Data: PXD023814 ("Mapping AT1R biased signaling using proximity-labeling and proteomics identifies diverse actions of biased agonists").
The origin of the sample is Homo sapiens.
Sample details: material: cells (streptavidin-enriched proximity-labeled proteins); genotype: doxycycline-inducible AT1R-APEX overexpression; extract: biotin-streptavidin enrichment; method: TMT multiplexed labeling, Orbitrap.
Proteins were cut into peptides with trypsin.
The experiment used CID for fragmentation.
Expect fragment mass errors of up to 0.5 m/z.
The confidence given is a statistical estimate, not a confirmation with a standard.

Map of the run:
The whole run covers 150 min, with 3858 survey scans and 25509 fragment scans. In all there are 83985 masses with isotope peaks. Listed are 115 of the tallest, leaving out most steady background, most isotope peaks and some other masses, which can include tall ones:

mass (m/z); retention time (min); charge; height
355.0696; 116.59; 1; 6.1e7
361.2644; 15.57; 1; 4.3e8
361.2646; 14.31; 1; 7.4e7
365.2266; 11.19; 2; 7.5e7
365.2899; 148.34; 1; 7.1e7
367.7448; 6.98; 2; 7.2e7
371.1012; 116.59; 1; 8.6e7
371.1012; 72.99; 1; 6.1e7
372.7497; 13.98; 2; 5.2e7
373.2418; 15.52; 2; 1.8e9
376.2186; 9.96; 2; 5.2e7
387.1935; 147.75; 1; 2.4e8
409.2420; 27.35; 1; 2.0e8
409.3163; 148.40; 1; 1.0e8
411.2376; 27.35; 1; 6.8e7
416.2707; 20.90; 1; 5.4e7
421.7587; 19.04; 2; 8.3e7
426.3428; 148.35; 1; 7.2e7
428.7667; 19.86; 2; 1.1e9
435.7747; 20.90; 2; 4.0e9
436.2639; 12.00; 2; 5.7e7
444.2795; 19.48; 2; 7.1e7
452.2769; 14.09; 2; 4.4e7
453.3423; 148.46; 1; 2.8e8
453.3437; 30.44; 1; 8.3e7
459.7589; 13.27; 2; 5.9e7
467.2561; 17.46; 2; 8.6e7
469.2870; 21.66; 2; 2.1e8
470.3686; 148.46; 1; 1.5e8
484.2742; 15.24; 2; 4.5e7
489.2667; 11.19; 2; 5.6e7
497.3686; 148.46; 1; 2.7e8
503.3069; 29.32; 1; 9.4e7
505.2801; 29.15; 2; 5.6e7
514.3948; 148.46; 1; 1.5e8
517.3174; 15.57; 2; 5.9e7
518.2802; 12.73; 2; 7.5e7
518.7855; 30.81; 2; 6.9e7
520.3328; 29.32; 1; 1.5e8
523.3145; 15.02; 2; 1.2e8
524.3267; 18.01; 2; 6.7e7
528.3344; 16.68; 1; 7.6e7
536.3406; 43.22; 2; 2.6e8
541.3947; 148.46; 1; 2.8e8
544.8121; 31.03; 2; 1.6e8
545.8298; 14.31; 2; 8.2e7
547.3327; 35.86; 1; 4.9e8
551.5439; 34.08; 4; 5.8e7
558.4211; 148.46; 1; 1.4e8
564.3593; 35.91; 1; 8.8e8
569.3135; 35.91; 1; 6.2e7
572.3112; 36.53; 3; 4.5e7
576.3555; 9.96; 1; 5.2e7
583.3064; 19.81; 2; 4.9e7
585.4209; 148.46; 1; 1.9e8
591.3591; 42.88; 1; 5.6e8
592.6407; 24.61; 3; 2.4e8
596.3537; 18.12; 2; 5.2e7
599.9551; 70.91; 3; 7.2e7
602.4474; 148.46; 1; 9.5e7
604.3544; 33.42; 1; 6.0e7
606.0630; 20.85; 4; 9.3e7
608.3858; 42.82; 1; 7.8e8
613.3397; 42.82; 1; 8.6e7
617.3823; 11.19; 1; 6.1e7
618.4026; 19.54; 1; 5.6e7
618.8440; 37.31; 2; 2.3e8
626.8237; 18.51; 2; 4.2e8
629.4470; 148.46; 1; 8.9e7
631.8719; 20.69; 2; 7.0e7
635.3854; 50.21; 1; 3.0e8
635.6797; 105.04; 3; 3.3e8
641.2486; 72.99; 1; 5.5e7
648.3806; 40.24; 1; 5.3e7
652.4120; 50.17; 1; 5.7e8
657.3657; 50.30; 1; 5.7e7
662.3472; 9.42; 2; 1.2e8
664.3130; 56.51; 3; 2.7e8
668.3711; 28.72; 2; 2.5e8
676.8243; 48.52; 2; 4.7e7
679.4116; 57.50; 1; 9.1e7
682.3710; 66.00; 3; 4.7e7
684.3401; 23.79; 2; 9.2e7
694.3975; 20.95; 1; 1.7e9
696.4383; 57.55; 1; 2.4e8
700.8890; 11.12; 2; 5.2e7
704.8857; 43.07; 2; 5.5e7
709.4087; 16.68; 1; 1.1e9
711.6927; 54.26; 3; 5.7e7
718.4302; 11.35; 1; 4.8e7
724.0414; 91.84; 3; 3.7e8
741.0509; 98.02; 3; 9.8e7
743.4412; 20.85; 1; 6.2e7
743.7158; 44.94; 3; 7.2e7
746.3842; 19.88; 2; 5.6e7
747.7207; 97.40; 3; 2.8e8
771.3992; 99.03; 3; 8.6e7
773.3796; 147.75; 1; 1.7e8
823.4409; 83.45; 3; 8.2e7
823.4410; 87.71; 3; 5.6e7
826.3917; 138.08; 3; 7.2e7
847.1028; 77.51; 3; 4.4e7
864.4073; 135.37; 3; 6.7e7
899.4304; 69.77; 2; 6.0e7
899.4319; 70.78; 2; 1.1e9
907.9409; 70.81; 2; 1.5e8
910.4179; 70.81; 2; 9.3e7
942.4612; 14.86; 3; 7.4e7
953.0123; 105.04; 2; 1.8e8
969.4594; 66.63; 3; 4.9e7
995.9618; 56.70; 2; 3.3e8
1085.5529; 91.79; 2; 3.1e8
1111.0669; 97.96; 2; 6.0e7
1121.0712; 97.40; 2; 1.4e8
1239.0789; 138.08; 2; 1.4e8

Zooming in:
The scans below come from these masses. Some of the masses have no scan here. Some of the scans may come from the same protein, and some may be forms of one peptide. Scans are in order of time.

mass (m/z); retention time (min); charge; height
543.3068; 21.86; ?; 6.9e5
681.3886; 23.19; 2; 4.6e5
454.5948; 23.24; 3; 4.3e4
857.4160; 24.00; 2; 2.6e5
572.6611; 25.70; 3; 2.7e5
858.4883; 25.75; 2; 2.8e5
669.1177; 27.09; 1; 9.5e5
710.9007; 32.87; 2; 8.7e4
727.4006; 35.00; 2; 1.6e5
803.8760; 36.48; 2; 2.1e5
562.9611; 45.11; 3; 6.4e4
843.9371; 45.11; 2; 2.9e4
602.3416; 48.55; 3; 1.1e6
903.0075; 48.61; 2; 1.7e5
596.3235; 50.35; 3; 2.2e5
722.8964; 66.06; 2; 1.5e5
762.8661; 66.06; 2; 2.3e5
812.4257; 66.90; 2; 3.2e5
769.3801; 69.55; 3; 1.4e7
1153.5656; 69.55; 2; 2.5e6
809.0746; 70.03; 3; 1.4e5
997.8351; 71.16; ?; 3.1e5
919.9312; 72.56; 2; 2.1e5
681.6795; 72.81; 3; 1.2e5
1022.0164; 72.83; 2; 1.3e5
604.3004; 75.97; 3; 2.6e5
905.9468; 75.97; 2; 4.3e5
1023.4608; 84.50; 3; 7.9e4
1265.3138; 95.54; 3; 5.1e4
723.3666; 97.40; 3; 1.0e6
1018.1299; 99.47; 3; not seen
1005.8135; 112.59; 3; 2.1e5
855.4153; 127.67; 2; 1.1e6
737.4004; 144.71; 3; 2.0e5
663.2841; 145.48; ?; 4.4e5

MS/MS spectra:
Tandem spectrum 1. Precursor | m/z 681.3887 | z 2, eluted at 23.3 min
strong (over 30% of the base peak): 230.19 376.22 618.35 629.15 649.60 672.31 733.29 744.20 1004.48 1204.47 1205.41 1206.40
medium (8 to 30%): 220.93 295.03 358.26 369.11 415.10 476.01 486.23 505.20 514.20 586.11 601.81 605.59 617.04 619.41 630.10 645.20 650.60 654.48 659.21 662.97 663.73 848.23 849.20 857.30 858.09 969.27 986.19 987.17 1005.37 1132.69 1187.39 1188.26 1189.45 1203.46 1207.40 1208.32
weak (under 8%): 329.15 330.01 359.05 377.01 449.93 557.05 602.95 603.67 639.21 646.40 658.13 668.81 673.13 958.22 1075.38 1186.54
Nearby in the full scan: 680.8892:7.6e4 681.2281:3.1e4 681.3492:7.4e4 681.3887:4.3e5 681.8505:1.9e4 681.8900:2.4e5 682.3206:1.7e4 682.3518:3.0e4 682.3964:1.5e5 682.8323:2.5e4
Interpreted peaks:
- 376.22: y1 +K[TMT6plex]
- 505.20: y2 +E
- 618.35: y3 +I
- 733.29: y4 +D
- 848.23: y5 +D
- 1004.48: y7 +GV
- 415.10: b2 +[TMT6plex]-QG
- 514.20: b3 +V
- 629.15: b4 +D
- 744.20: b5 +D
- 857.30: b6 +I
- 986.19: b7 +E
- 969.27: b7-NH3
- 330.01: a1
- 486.23: a3
- 672.31: parent-H2O++
- 619.41: y3 isotope
- 630.10: b4 isotope
- 849.20: y5 isotope
- 987.17: b7 isotope
- 1005.37: y7 isotope
Putative IDs:
1) [TMT6plex]-QGVDDIEK[TMT6plex]: 0.99

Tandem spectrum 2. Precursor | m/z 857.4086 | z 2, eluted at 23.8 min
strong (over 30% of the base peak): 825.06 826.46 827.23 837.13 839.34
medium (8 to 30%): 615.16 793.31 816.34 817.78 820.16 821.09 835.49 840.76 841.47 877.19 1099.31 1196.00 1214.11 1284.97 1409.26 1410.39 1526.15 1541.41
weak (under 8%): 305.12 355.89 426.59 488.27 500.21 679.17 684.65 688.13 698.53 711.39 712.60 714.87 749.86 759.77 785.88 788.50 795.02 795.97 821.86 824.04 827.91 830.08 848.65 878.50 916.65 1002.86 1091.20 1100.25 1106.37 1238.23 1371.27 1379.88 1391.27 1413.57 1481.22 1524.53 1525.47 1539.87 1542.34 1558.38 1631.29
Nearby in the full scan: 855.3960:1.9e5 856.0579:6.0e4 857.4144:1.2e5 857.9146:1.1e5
Interpreted peaks:
- 837.13: y7
- 1099.31: y9 +FD
- 1214.11: y10 +D
- 1413.57: y12 +QA
- 500.21: b3 +[TMT6plex]-AQA
- 615.16: b4 +D
- 877.19: b6 +FD
- 820.16: y7-NH3
- 1106.37: b8-H2O
- 1100.25: y9 isotope
Putative IDs:
1) [TMT6plex]-AQADFDSC[Carbamidomethyl]ISSQR: 0.99

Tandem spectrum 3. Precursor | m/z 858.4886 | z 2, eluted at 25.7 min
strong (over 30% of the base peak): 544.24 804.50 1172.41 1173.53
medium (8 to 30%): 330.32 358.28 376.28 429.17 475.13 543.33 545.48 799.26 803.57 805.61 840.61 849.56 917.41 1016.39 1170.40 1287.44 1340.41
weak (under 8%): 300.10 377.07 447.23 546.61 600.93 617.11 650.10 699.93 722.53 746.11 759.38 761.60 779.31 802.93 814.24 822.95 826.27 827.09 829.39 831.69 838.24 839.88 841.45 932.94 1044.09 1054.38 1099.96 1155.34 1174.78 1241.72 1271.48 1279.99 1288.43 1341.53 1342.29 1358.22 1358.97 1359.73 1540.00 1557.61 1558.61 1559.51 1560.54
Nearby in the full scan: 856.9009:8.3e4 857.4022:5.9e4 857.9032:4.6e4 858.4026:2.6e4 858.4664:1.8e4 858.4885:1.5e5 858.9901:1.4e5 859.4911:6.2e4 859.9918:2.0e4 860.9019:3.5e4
Interpreted peaks:
- 376.28: y1 +K[TMT6plex]
- 475.13: y2 +V
- 617.11: y4 +AA
- 746.11: y5 +E
- 917.41: y7 +GN
- 1016.39: y8 +V
- 1172.41: y10 +GV
- 1287.44: y11 +N[Deamidated]
- 429.17: b2 +[TMT6plex]-QA
- 544.24: b3 +N[Deamidated]
- 799.26: b6 +GVV
- 1170.40: b10
- 1340.41: b12 +AV
- 838.24: b7-H2O
- 358.28: b1 or y1-H2O
- 849.56: parent-H2O++
- 1173.53: y10 isotope
- 1288.43: y11 isotope
Putative IDs:
1) [TMT6plex]-QAN[Deamidated]GVVGNEAAVK[TMT6plex]: 0.98

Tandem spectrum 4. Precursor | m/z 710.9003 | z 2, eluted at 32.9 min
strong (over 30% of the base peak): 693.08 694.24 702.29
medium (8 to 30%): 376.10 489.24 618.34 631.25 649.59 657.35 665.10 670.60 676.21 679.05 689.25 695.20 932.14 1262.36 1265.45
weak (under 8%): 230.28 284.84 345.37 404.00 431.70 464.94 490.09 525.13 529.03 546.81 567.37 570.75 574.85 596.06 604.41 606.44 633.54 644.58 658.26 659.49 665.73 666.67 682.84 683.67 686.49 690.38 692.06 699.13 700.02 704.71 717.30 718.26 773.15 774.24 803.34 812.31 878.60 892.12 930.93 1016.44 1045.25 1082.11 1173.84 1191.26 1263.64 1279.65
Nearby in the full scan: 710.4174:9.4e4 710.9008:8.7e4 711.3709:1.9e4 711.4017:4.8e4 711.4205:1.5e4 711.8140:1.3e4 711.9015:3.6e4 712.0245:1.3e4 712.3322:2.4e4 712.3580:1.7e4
Interpreted peaks:
- 376.10: y1 +K[TMT6plex]
- 489.24: y2 +L
- 618.34: y3 +E
- 717.30: y4 +V
- 803.34: b5
- 932.14: b6 +E
- 1045.25: b7 +L
- 676.21: a4
- 490.09: y2 isotope
Putative IDs:
1) [TMT6plex]-DTEEVELK[TMT6plex]: 0.98

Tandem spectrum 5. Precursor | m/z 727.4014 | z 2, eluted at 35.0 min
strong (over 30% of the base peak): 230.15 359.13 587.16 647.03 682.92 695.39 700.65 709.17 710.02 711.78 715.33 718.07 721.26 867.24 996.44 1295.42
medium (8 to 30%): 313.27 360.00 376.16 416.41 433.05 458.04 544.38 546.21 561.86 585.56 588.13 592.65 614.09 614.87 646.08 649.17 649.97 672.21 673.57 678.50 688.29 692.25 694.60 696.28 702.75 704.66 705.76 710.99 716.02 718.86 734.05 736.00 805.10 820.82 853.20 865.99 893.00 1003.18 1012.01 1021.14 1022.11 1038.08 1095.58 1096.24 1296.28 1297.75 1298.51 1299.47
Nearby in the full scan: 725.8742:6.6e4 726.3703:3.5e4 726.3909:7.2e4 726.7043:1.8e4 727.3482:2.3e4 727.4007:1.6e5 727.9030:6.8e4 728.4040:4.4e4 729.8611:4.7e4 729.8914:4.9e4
Interpreted peaks:
- 376.16: y1 +K[TMT6plex]
- 433.05: y2 +G
- 649.17: y4 +SE
- 867.24: y6 +FA
- 996.44: y7 +E
- 1095.58: y8 +V
- 359.13: b1 +[TMT6plex]-E
- 458.04: b2 +V
- 587.16: b3 +E
- 734.05: b4 +F
- 805.10: b5 +A
- 718.07: parent-H2O++
- 588.13: b3 isotope
Putative IDs:
1) [TMT6plex]-EVEFASEGK[TMT6plex]: 0.99

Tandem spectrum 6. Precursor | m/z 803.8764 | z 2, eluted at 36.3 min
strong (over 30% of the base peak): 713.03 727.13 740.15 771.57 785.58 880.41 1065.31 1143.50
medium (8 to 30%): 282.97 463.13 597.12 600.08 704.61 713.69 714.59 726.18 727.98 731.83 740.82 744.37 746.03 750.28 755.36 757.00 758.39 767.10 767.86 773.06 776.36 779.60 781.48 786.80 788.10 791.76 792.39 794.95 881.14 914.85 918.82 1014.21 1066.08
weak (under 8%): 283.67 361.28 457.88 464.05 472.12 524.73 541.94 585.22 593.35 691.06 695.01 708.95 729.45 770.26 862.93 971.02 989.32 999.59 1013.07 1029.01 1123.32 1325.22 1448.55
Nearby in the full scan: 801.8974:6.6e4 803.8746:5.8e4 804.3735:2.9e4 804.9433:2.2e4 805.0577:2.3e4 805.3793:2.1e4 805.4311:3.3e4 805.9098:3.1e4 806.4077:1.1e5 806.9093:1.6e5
Interpreted peaks:
- 282.97: y2 +TY
- 541.94: y5 +GSD
- 727.13: y7 +GQ
- 1014.21: y10 +STV
- 1143.50: y11 +E
- 593.35: b3 +[TMT6plex]-SFE
- 781.48: b5 +ST
- 880.41: b6 +V
- 1065.31: b8 +GQ
- 794.95: parent-H2O++
- 727.98: y7 isotope
Putative IDs:
1) [TMT6plex]-SFESTVGQGSDTY: 0.98

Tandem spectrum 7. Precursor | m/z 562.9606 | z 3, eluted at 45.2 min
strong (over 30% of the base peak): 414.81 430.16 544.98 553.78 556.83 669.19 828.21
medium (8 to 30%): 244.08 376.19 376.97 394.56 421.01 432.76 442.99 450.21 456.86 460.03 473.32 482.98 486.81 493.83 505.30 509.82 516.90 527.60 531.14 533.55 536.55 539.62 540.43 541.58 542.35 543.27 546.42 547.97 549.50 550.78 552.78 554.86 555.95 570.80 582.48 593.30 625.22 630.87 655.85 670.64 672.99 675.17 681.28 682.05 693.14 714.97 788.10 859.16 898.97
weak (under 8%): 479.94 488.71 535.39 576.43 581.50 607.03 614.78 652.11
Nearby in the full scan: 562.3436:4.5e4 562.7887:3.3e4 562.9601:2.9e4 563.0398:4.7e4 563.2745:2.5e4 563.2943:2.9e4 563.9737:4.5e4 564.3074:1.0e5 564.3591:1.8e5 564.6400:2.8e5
Interpreted peaks:
- 828.21: y7
- 414.81: y7++
- 450.21: y8++ +A
- 430.16: b6++
- 543.27: b8++ +PE
- 693.14: b11++ +DLA
- 535.39: a3
- 556.83: parent-H2O+++
Putative IDs:
1) [TMT6plex]-GFEPQAPEDLAQR: 0.85
2) something unlisted: 0.15

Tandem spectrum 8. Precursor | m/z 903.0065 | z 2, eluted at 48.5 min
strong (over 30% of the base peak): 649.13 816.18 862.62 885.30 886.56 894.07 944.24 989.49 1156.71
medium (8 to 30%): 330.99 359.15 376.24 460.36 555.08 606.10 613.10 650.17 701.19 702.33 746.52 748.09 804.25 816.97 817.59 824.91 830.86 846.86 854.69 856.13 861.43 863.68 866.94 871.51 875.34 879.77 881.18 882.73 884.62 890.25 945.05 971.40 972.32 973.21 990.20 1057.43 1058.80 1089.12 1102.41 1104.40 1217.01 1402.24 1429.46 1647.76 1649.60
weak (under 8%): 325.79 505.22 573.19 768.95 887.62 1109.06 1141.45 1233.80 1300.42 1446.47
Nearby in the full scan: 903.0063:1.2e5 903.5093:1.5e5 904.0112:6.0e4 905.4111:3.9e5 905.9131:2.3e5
Interpreted peaks:
- 376.24: y1 +K[TMT6plex]
- 505.22: y2 +E
- 649.13: y4 +GS
- 748.09: y5 +V
- 861.43: y6 +L
- 989.49: y7 +Q
- 1104.40: y8 +D
- 1446.47: y11 +TIQ
- 359.15: b1 +[TMT6plex]-E
- 460.36: b2 +T
- 573.19: b3 +I
- 701.19: b4 +Q
- 816.18: b5 +D
- 944.24: b6 +Q
- 1057.43: b7 +L
- 1156.71: b8 +V
- 1300.42: b10 +GS
- 1429.46: b11 +E
- 971.40: y7-H2O
- 555.08: b3-H2O
- 330.99: a1
- 894.07: parent-H2O++
- 650.17: y4 isotope
- 945.05: b6 isotope
Putative IDs:
1) [TMT6plex]-ETIQDQLVGSEK[TMT6plex]: 0.99

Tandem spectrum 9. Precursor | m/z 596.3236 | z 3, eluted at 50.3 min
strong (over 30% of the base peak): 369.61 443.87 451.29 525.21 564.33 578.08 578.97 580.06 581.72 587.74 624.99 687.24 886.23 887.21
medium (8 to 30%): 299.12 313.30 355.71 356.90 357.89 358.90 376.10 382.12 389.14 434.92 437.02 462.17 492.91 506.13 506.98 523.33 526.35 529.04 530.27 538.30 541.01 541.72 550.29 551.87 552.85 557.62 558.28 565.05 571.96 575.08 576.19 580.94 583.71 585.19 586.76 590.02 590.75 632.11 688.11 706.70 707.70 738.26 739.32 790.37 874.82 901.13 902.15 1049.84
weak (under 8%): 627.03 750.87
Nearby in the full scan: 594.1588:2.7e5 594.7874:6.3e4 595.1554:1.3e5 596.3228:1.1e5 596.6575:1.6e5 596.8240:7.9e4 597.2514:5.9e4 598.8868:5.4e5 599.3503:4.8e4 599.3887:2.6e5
Interpreted peaks:
- 462.17: y4
- 575.08: y5 +I
- 886.23: y8 +PTI
- 443.87: y8++
- 525.21: y9++ +Y
- 581.72: y10++ +I
- 624.99: b3 +[TMT6plex]-EEH
- 738.26: b4 +I
- 369.61: b4++
- 901.13: b5 +Y
- 451.29: b5++
- 550.29: b7++ +PT
- 739.32: b4 isotope
- 887.21: y8 isotope
Putative IDs:
1) [TMT6plex]-EEHIYPTIIGTER: 0.98

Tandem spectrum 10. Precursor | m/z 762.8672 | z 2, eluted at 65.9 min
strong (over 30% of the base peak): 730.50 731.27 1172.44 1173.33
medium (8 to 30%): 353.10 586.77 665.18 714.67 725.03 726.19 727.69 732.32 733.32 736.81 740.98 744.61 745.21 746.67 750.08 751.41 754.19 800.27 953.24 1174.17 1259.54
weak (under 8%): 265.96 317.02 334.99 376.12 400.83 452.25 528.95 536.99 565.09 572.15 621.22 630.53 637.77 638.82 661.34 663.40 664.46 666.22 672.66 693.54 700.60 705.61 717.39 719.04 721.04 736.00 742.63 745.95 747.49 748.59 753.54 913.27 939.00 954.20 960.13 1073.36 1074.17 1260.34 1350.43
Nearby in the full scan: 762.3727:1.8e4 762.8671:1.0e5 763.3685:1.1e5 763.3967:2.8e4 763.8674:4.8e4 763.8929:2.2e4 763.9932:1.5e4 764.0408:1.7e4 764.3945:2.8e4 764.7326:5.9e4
Interpreted peaks:
- 265.96: y2 +SC[Carbamidomethyl]
- 353.10: y3 +S
- 565.09: y5 +LV
- 725.03: y6 +C[Carbamidomethyl]
- 953.24: y8 +DL
- 572.15: b3 +[TMT6plex]-QDV
- 800.27: b5 +DL
- 1073.36: b7 +C[Carbamidomethyl]L
- 1172.44: b8 +V
- 1259.54: b9 +S
- 334.99: y3-H2O
- 954.20: y8 isotope
- 1173.33: b8 isotope
- 1260.34: b9 isotope
Putative IDs:
1) [TMT6plex]-QDVDLC[Carbamidomethyl]LVSSC[Carbamidomethyl]: 0.99

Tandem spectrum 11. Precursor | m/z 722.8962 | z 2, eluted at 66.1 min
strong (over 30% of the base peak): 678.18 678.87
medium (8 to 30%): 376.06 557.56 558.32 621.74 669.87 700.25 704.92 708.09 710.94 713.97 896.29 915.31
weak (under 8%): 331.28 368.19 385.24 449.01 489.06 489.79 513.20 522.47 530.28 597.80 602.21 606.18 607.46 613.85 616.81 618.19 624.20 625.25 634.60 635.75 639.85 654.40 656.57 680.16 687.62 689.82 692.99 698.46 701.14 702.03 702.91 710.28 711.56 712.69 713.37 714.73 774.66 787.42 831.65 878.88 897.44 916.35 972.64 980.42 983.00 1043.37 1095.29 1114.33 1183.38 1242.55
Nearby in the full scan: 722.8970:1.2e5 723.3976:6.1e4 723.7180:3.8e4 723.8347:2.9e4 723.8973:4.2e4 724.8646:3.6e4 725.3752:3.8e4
Interpreted peaks:
- 530.28: y5
- 700.25: b4
- 787.42: b5 +S
- 915.31: b6 +Q
- 1043.37: b7 +Q
- 1242.55: b9 +AQ
- 513.20: y5-NH3
- 713.97: parent-H2O++
- 916.35: b6 isotope
Putative IDs:
1) [TMT6plex]-IEDLSQQAQLA: 0.90

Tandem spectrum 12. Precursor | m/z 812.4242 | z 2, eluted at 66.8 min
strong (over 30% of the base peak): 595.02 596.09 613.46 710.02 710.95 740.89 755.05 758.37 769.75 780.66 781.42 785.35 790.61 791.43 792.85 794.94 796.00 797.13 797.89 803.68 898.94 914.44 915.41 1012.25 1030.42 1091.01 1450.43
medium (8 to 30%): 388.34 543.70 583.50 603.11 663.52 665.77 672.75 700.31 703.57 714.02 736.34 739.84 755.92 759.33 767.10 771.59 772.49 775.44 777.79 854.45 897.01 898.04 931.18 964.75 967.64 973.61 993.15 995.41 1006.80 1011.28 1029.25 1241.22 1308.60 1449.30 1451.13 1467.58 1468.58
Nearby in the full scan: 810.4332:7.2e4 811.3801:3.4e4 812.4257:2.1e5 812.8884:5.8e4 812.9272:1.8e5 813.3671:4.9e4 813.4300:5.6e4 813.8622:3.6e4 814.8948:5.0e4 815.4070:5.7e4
Interpreted peaks: none
Putative IDs: no reliable match

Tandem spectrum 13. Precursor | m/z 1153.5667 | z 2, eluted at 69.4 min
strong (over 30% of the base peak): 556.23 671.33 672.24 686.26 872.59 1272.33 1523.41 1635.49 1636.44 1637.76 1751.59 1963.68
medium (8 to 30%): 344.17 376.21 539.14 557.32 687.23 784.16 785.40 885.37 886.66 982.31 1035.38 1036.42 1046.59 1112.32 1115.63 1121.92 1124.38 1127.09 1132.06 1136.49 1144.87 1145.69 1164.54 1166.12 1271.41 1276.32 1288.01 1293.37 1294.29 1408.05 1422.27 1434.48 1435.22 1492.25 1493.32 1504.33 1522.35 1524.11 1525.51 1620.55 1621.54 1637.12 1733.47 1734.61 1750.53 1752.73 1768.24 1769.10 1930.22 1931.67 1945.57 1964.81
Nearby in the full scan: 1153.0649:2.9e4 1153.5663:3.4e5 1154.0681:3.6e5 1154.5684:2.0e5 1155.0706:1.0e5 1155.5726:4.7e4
Interpreted peaks:
- 376.21: y1 +K[TMT6plex]
- 686.26: y3 +FY
- 872.59: y5 +GE
- 1035.38: y6 +Y
- 1164.54: y7 +E
- 1293.37: y8 +E
- 1522.35: y10 +TQ
- 1635.49: y11 +I
- 344.17: b1 +[TMT6plex]-N
- 556.23: b3 +PD
- 671.33: b4 +D
- 784.16: b5 +I
- 885.37: b6 +T
- 1271.41: b9 +QEE
- 1434.48: b10 +Y
- 1620.55: b12 +GE
- 1124.38: b8-H2O
- 539.14: y2 or b3-NH3
- 1750.53: y12 or b13-NH3
- 557.32: b3 isotope
- 672.24: b4 isotope
- 687.23: y3 isotope
Putative IDs:
1) [TMT6plex]-NPDDITQEEYGEFYK[TMT6plex]: 0.99

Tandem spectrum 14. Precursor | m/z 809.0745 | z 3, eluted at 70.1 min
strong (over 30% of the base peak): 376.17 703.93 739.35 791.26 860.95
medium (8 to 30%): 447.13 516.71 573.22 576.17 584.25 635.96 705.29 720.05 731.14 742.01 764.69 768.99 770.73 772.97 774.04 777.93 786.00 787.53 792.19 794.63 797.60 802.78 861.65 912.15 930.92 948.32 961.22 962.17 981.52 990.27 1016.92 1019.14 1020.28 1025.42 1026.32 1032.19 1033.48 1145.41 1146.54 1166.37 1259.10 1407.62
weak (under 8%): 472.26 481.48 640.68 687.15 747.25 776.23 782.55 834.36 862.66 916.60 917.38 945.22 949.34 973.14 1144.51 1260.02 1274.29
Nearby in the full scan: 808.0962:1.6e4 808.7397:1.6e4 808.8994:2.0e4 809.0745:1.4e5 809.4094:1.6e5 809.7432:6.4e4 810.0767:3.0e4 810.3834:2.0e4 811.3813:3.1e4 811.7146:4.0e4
Interpreted peaks:
- 376.17: y1 +K[TMT6plex]
- 447.13: y2 +A
- 576.17: y3 +E
- 705.29: y4 +E
- 834.36: y5 +E
- 948.32: y6 +N
- 1166.37: y8 +FA
- 640.68: y9++ +N
- 782.55: y12++ +VAL
- 961.22: b7
- 1032.19: b8 +A
- 516.71: b8++
- 1145.41: b9 +L
- 573.22: b9++
- 703.93: b11++ +NF
- 739.35: b12++ +A
- 860.95: b14++ +NE
- 990.27: b16++ +EE
- 687.15: y4-H2O
- 917.38: y14-H2O++
- 1025.42: b17++ or y16-H2O++
- 949.34: y6 isotope
- 962.17: b7 isotope
- 1146.54: b9 isotope
Putative IDs:
1) [TMT6plex]-AGDTC[Carbamidomethyl]QVALNFANEEEAK[TMT6plex]: 0.99

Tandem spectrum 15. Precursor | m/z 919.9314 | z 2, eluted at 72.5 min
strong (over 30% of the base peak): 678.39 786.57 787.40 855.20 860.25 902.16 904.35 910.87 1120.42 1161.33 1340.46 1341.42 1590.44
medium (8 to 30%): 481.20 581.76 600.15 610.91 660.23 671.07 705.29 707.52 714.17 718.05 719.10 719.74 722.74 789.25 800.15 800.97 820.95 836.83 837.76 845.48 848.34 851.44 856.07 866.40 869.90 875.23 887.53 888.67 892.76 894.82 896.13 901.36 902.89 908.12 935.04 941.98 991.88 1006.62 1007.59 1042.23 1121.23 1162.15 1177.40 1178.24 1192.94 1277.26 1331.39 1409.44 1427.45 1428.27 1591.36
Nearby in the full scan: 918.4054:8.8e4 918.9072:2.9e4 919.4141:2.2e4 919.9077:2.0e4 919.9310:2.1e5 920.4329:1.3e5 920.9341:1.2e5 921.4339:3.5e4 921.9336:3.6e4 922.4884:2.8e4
Interpreted peaks:
- 719.10: y6
- 1161.33: y10
- 678.39: b4
- 904.35: b6 +PE
- 1120.42: b8 +SE
- 1177.40: b9 +G
- 1340.46: b10 +Y
- 1427.45: b11 +S
- 660.23: b4-H2O
- 1409.44: b11-H2O
- 910.87: parent-H2O++
- 1121.23: b8 isotope
- 1162.15: y10 isotope
- 1178.24: b9 isotope
- 1341.42: b10 isotope
- 1428.27: b11 isotope
Putative IDs:
1) [TMT6plex]-ITSFPESEGYSYET: 0.99

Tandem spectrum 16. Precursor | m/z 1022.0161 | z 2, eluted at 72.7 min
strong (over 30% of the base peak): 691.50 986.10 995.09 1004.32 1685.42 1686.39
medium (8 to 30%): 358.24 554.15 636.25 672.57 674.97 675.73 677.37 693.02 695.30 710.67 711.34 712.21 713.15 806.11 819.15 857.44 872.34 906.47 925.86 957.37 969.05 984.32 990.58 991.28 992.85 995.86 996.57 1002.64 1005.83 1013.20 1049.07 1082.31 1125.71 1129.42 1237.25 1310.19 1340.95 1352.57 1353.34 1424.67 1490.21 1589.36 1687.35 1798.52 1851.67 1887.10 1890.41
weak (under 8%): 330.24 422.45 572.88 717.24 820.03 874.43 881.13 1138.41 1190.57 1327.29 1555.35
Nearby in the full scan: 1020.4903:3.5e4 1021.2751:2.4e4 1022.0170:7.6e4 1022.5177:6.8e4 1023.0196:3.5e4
Interpreted peaks:
- 691.50: y7
- 806.11: y8 +D
- 1685.42: y15
- 358.24: b1 +[TMT6plex]-Q
- 554.15: b3 +PV
- 717.24: b4 +Y
- 995.09: b6 +YD
- 1352.57: b9 +ELD
- 1851.67: b15-NH3
- 330.24: a1
- 1013.20: parent-H2O++
Putative IDs:
1) [TMT6plex]-QPVYYDELDAASSSLR: 0.90

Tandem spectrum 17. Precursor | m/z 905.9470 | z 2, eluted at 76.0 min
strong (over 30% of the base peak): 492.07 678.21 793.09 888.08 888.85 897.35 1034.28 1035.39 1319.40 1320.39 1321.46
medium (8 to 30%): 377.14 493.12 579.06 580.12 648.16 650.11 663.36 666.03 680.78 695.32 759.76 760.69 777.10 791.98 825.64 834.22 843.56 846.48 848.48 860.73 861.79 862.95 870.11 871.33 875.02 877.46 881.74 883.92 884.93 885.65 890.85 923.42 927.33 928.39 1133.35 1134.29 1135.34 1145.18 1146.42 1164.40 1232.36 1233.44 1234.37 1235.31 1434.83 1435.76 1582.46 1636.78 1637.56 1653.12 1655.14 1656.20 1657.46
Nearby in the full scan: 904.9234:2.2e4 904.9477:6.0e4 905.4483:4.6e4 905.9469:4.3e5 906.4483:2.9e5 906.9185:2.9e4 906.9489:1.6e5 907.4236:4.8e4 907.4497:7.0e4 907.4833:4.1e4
Interpreted peaks:
- 648.16: y5
- 777.10: y6 +E
- 1133.35: y9 +NLE
- 1232.36: y10 +V
- 1319.40: y11 +S
- 377.14: b1 +[TMT6plex]-F
- 492.07: b2 +D
- 579.06: b3 +S
- 678.21: b4 +V
- 1034.28: b7 +NLE
- 1234.37: b9 +EA
- 1146.42: b8-NH3
- 650.11: a4
- 1135.34: a8
- 493.12: b2 isotope
- 1134.29: y9 isotope
- 1233.44: y10 isotope
- 1235.31: b9 isotope
Putative IDs:
1) [TMT6plex]-FDSVNLEEAC[Carbamidomethyl]LER: 0.99

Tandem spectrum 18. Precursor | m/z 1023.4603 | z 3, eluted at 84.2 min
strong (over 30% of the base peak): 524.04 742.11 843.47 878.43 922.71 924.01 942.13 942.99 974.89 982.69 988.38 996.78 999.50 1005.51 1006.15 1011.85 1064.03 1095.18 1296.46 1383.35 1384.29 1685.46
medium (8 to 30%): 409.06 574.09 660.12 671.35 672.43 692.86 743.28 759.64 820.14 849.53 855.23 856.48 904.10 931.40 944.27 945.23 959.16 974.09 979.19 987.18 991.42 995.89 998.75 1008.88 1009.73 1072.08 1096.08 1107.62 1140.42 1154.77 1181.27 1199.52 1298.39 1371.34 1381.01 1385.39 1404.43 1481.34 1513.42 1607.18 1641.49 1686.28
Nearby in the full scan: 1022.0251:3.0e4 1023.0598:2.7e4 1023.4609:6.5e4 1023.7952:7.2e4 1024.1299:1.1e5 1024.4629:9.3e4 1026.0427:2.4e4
Interpreted peaks:
- 409.06: y3 +FSR
- 524.04: y4 +D
- 742.11: y6 +AM[Oxidation]
- 855.23: y7 +L
- 942.13: y8 +S
- 1296.46: y11 +PEQ
- 1383.35: y12 +S
- 849.53: y15++ +GQE
- 922.71: y16++ +F
- 987.18: y17++ +E
- 574.09: b3 +[TMT6plex]-SEQ
- 1095.18: b8
- 1371.34: b10 +EF
- 1685.46: b13 +GQE
- 843.47: b13++
- 999.50: b16++ +SPE
- 1064.03: b17++ +Q
- 1107.62: b18++ +S
- 1404.43: b23++
- 1181.27: y10-H2O
- 1154.77: b19-H2O++
- 1199.52: b20++ or y10
- 743.28: y6 isotope
- 1096.08: b8 isotope
- 1384.29: y12 isotope
- 1686.28: b13 isotope
Putative IDs:
1) [TMT6plex]-SEQSSM[Oxidation]SIEFGQESPEQSLAM[Oxidation]DFSR: 0.99

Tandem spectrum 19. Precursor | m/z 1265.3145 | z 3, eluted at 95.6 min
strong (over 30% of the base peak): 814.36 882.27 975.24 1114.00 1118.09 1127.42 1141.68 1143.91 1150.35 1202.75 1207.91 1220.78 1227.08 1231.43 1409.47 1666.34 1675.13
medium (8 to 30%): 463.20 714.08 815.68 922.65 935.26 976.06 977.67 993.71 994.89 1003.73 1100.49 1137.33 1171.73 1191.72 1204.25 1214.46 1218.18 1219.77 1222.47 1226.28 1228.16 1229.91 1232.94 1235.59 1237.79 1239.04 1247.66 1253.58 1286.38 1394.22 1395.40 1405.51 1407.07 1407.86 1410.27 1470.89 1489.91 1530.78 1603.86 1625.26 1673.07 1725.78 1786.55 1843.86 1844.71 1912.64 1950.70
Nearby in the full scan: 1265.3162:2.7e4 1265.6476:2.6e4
Interpreted peaks:
- 463.20: y2 +SK[TMT6plex]
- 1222.47: y9
- 1843.86: y16
- 922.65: y16++
- 1127.42: y20++
- 1625.26: y30++
- 1725.78: y32++ +SD
- 814.36: b6
- 882.27: b15++
- 975.24: b17++ +AD
- 1150.35: b21++
- 1286.38: b24++ +VTA
- 1530.78: y28-H2O++
- 1141.68: b21-H2O++
- 1844.71: y16 isotope
Putative IDs:
1) [TMT6plex]-LSDGLVPSQGNIEHSADGPPVVTAEDASLEDSK[TMT6plex] isolated at M+1: 0.90

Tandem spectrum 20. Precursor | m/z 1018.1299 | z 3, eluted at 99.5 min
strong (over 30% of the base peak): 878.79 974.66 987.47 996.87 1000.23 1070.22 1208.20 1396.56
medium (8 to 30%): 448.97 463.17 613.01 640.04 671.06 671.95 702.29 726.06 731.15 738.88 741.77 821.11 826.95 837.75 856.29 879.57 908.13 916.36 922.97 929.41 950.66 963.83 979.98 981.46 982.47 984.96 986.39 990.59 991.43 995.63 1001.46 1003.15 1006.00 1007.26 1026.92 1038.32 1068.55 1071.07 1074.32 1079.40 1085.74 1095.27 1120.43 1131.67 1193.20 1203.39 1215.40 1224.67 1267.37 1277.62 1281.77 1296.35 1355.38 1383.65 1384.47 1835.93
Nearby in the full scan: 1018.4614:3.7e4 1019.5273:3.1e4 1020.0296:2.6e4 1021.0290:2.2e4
Against scan 18, this peptide measures about 15.99 Da lighter. Recurring here: that scan's y11, y16++ and y17++. Shifted by that mass, divided by the ion's charge: scan 18's b8 to 1079.40, b10 to 1355.38, b23++ to 1396.56.
Interpreted peaks:
- 671.06: y5
- 1070.22: y9
- 1296.35: y11 +PE
- 821.11: y14++ +QES
- 922.97: y16++ +FG
- 987.47: y17++ +E
- 1079.40: b8
- 1208.20: b9 +E
- 1355.38: b10 +F
- 878.79: b14++
- 1396.56: b23++
- 731.15: b5-NH3
- 1071.07: y9 isotope
Putative IDs:
1) [TMT6plex]-SEQSSMSIEFGQESPEQSLAM[Oxidation]DFSR: 0.90

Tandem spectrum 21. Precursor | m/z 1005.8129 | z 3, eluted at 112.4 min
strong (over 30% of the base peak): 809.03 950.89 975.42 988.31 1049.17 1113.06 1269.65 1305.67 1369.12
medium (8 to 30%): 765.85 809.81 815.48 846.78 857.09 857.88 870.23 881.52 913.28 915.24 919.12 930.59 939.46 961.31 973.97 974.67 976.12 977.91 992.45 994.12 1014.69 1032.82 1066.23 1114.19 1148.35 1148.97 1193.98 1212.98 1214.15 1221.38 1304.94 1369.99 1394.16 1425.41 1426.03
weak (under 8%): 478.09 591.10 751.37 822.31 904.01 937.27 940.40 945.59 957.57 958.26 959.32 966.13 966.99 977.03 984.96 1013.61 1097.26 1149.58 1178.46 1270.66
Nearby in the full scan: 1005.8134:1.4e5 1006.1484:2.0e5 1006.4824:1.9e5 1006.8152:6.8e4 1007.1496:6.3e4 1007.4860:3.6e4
Interpreted peaks:
- 478.09: y4
- 751.37: b11++
- 975.42: b15++
- 1049.17: b16++ +F
- 1113.06: b17++ +Q
- 1148.35: b18++ +A
- 1212.98: b19++ +E
- 809.03: b19+++
- 1269.65: b20++ +I
- 1304.94: b21++ +A
- 1369.12: b22++ +Q
- 913.28: b22+++
- 1426.03: b23++ +L
- 950.89: b23+++
Putative IDs:
1) [TMT6plex]-PEEVHHGEEEVETFAFQAEIAQLM[Oxidation]: 0.99

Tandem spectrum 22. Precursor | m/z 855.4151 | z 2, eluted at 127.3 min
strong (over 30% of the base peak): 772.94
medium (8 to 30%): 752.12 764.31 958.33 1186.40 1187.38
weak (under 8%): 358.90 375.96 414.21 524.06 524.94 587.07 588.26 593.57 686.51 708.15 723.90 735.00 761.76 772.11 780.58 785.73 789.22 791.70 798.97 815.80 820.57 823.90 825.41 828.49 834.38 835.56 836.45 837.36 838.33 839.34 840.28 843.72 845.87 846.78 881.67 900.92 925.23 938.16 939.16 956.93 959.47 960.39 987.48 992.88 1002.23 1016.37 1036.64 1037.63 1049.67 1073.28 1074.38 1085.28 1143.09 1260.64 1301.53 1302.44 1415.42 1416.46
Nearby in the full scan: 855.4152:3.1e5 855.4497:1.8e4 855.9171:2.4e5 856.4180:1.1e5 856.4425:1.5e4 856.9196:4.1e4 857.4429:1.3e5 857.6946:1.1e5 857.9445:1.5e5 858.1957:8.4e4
Interpreted peaks:
- 524.06: y4
- 752.12: y6 +DI
- 938.16: y7 +W
- 414.21: b2 +[TMT6plex]-AL
- 772.11: b6
- 958.33: b7 +W
- 1073.28: b8 +D
- 1186.40: b9 +I
- 1301.53: b10 +D
- 1415.42: b11 +N
- 524.94: y4 isotope
- 939.16: y7 isotope
- 959.47: b7 isotope
- 1074.38: b8 isotope
- 1187.38: b9 isotope
- 1302.44: b10 isotope
- 1416.46: b11 isotope
Putative IDs:
1) [TMT6plex]-ALSGDVWDIDNEF: 0.99

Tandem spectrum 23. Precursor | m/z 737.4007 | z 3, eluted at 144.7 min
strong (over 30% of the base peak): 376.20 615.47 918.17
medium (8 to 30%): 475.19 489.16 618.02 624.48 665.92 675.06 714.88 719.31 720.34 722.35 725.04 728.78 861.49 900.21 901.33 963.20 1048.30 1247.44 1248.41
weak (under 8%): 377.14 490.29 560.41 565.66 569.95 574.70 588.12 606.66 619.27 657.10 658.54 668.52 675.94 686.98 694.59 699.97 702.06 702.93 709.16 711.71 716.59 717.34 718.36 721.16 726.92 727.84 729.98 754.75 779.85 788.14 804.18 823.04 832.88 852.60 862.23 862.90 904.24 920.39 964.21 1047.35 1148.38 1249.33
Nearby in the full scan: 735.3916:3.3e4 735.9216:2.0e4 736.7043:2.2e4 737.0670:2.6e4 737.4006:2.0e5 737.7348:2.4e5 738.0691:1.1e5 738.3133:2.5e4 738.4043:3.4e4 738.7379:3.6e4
Interpreted peaks:
- 376.20: y1 +K[TMT6plex]
- 489.16: y2 +I
- 618.02: y3 +E
- 862.23: y5 +ED
- 963.20: y6 +T
- 900.21: b6
- 1047.35: b7 +F
- 1148.38: b8 +T
- 574.70: b8++
- 1247.44: b9 +V
- 624.48: b9++
- 675.06: b10++ +T
- 861.49: b13++ +EDE
- 918.17: b14++ +I
- 615.47: b9-H2O++
- 665.92: b10-H2O++
- 377.14: y1 isotope
- 490.29: y2 isotope
- 964.21: y6 isotope
- 1248.41: b9 isotope
Putative IDs:
1) [TMT6plex]-DLVDDIFTVTEDEIK[TMT6plex]: 0.99

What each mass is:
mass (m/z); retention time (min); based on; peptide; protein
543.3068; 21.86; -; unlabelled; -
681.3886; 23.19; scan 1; [TMT6plex]-QGVDDIEK[TMT6plex]; MAP1B
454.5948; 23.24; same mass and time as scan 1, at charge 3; [TMT6plex]-QGVDDIEK[TMT6plex]; MAP1B
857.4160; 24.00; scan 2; [TMT6plex]-AQADFDSC[Carbamidomethyl]ISSQR; PRRC2B
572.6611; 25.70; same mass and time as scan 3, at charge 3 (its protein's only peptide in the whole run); [TMT6plex]-QAN[Deamidated]GVVGNEAAVK[TMT6plex]; SEC63 (rests on one peptide)
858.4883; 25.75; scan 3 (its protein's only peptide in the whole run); [TMT6plex]-QAN[Deamidated]GVVGNEAAVK[TMT6plex]; SEC63 (rests on one peptide)
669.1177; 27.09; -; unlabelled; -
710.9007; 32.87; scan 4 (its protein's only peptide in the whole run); [TMT6plex]-DTEEVELK[TMT6plex]; SEC63 (rests on one peptide)
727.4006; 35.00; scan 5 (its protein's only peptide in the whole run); [TMT6plex]-EVEFASEGK[TMT6plex]; LRIG3 (rests on one peptide)
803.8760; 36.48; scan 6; [TMT6plex]-SFESTVGQGSDTY; M6PR
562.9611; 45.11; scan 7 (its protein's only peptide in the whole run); [TMT6plex]-GFEPQAPEDLAQR; POLR2M (rests on one peptide)
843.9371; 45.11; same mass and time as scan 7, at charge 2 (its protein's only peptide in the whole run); [TMT6plex]-GFEPQAPEDLAQR; POLR2M (rests on one peptide)
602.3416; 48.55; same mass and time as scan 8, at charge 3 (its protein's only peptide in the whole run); [TMT6plex]-ETIQDQLVGSEK[TMT6plex]; TNFRSF10D (rests on one peptide)
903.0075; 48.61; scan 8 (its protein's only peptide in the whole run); [TMT6plex]-ETIQDQLVGSEK[TMT6plex]; TNFRSF10D (rests on one peptide)
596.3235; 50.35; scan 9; [TMT6plex]-EEHIYPTIIGTER; PUS1
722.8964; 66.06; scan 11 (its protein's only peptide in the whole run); [TMT6plex]-IEDLSQQAQLA; NACA (rests on one peptide)
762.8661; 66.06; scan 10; [TMT6plex]-QDVDLC[Carbamidomethyl]LVSSC[Carbamidomethyl]; MAP1B
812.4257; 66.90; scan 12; unlabelled; -
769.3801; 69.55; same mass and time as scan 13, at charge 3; [TMT6plex]-NPDDITQEEYGEFYK[TMT6plex]; HSP90AB1
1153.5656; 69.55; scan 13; [TMT6plex]-NPDDITQEEYGEFYK[TMT6plex]; HSP90AB1
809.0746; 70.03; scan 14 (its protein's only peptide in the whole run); [TMT6plex]-AGDTC[Carbamidomethyl]QVALNFANEEEAK[TMT6plex]; WASL (rests on one peptide)
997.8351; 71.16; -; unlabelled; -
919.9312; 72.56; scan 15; [TMT6plex]-ITSFPESEGYSYET; MAP1B
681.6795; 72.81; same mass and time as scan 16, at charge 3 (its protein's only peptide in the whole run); [TMT6plex]-QPVYYDELDAASSSLR; PLEKHA6 (rests on one peptide)
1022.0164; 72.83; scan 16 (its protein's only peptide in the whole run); [TMT6plex]-QPVYYDELDAASSSLR; PLEKHA6 (rests on one peptide)
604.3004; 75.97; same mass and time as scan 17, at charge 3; [TMT6plex]-FDSVNLEEAC[Carbamidomethyl]LER; ADCY9
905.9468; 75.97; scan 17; [TMT6plex]-FDSVNLEEAC[Carbamidomethyl]LER; ADCY9
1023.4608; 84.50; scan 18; [TMT6plex]-SEQSSM[Oxidation]SIEFGQESPEQSLAM[Oxidation]DFSR; MAP1B
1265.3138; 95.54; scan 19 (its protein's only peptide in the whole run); [TMT6plex]-LSDGLVPSQGNIEHSADGPPVVTAEDASLEDSK[TMT6plex] isolated at M+1; ANK3 (or a close relative) (rests on one peptide)
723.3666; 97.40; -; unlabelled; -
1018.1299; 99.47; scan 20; [TMT6plex]-SEQSSMSIEFGQESPEQSLAM[Oxidation]DFSR; MAP1B
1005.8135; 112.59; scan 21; [TMT6plex]-PEEVHHGEEEVETFAFQAEIAQLM[Oxidation]; HSP90AB1
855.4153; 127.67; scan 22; [TMT6plex]-ALSGDVWDIDNEF; TFRC
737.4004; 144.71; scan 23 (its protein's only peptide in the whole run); [TMT6plex]-DLVDDIFTVTEDEIK[TMT6plex]; SRR (rests on one peptide)
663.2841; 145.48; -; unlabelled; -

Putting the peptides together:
- Scans 1, 10, 15, 18 and 20: 4 peptides of Microtubule-associated protein 1B (MAP1B, P46821). These scans cover residues 918-925, 1640-1664, 2014-2027 and 2078-2088 of its 2468 residues.
- Scans 3 and 4: 2 peptides of Translocation protein SEC63 homolog (SEC63, Q9UGP8). These scans cover residues 551-563 and 675-682 of its 760 residues.
- Scans 13 and 21: 2 peptides of Heat shock protein HSP 90-beta (HSP90AB1, P08238). These scans cover residues 2-25 and 292-306 of its 724 residues.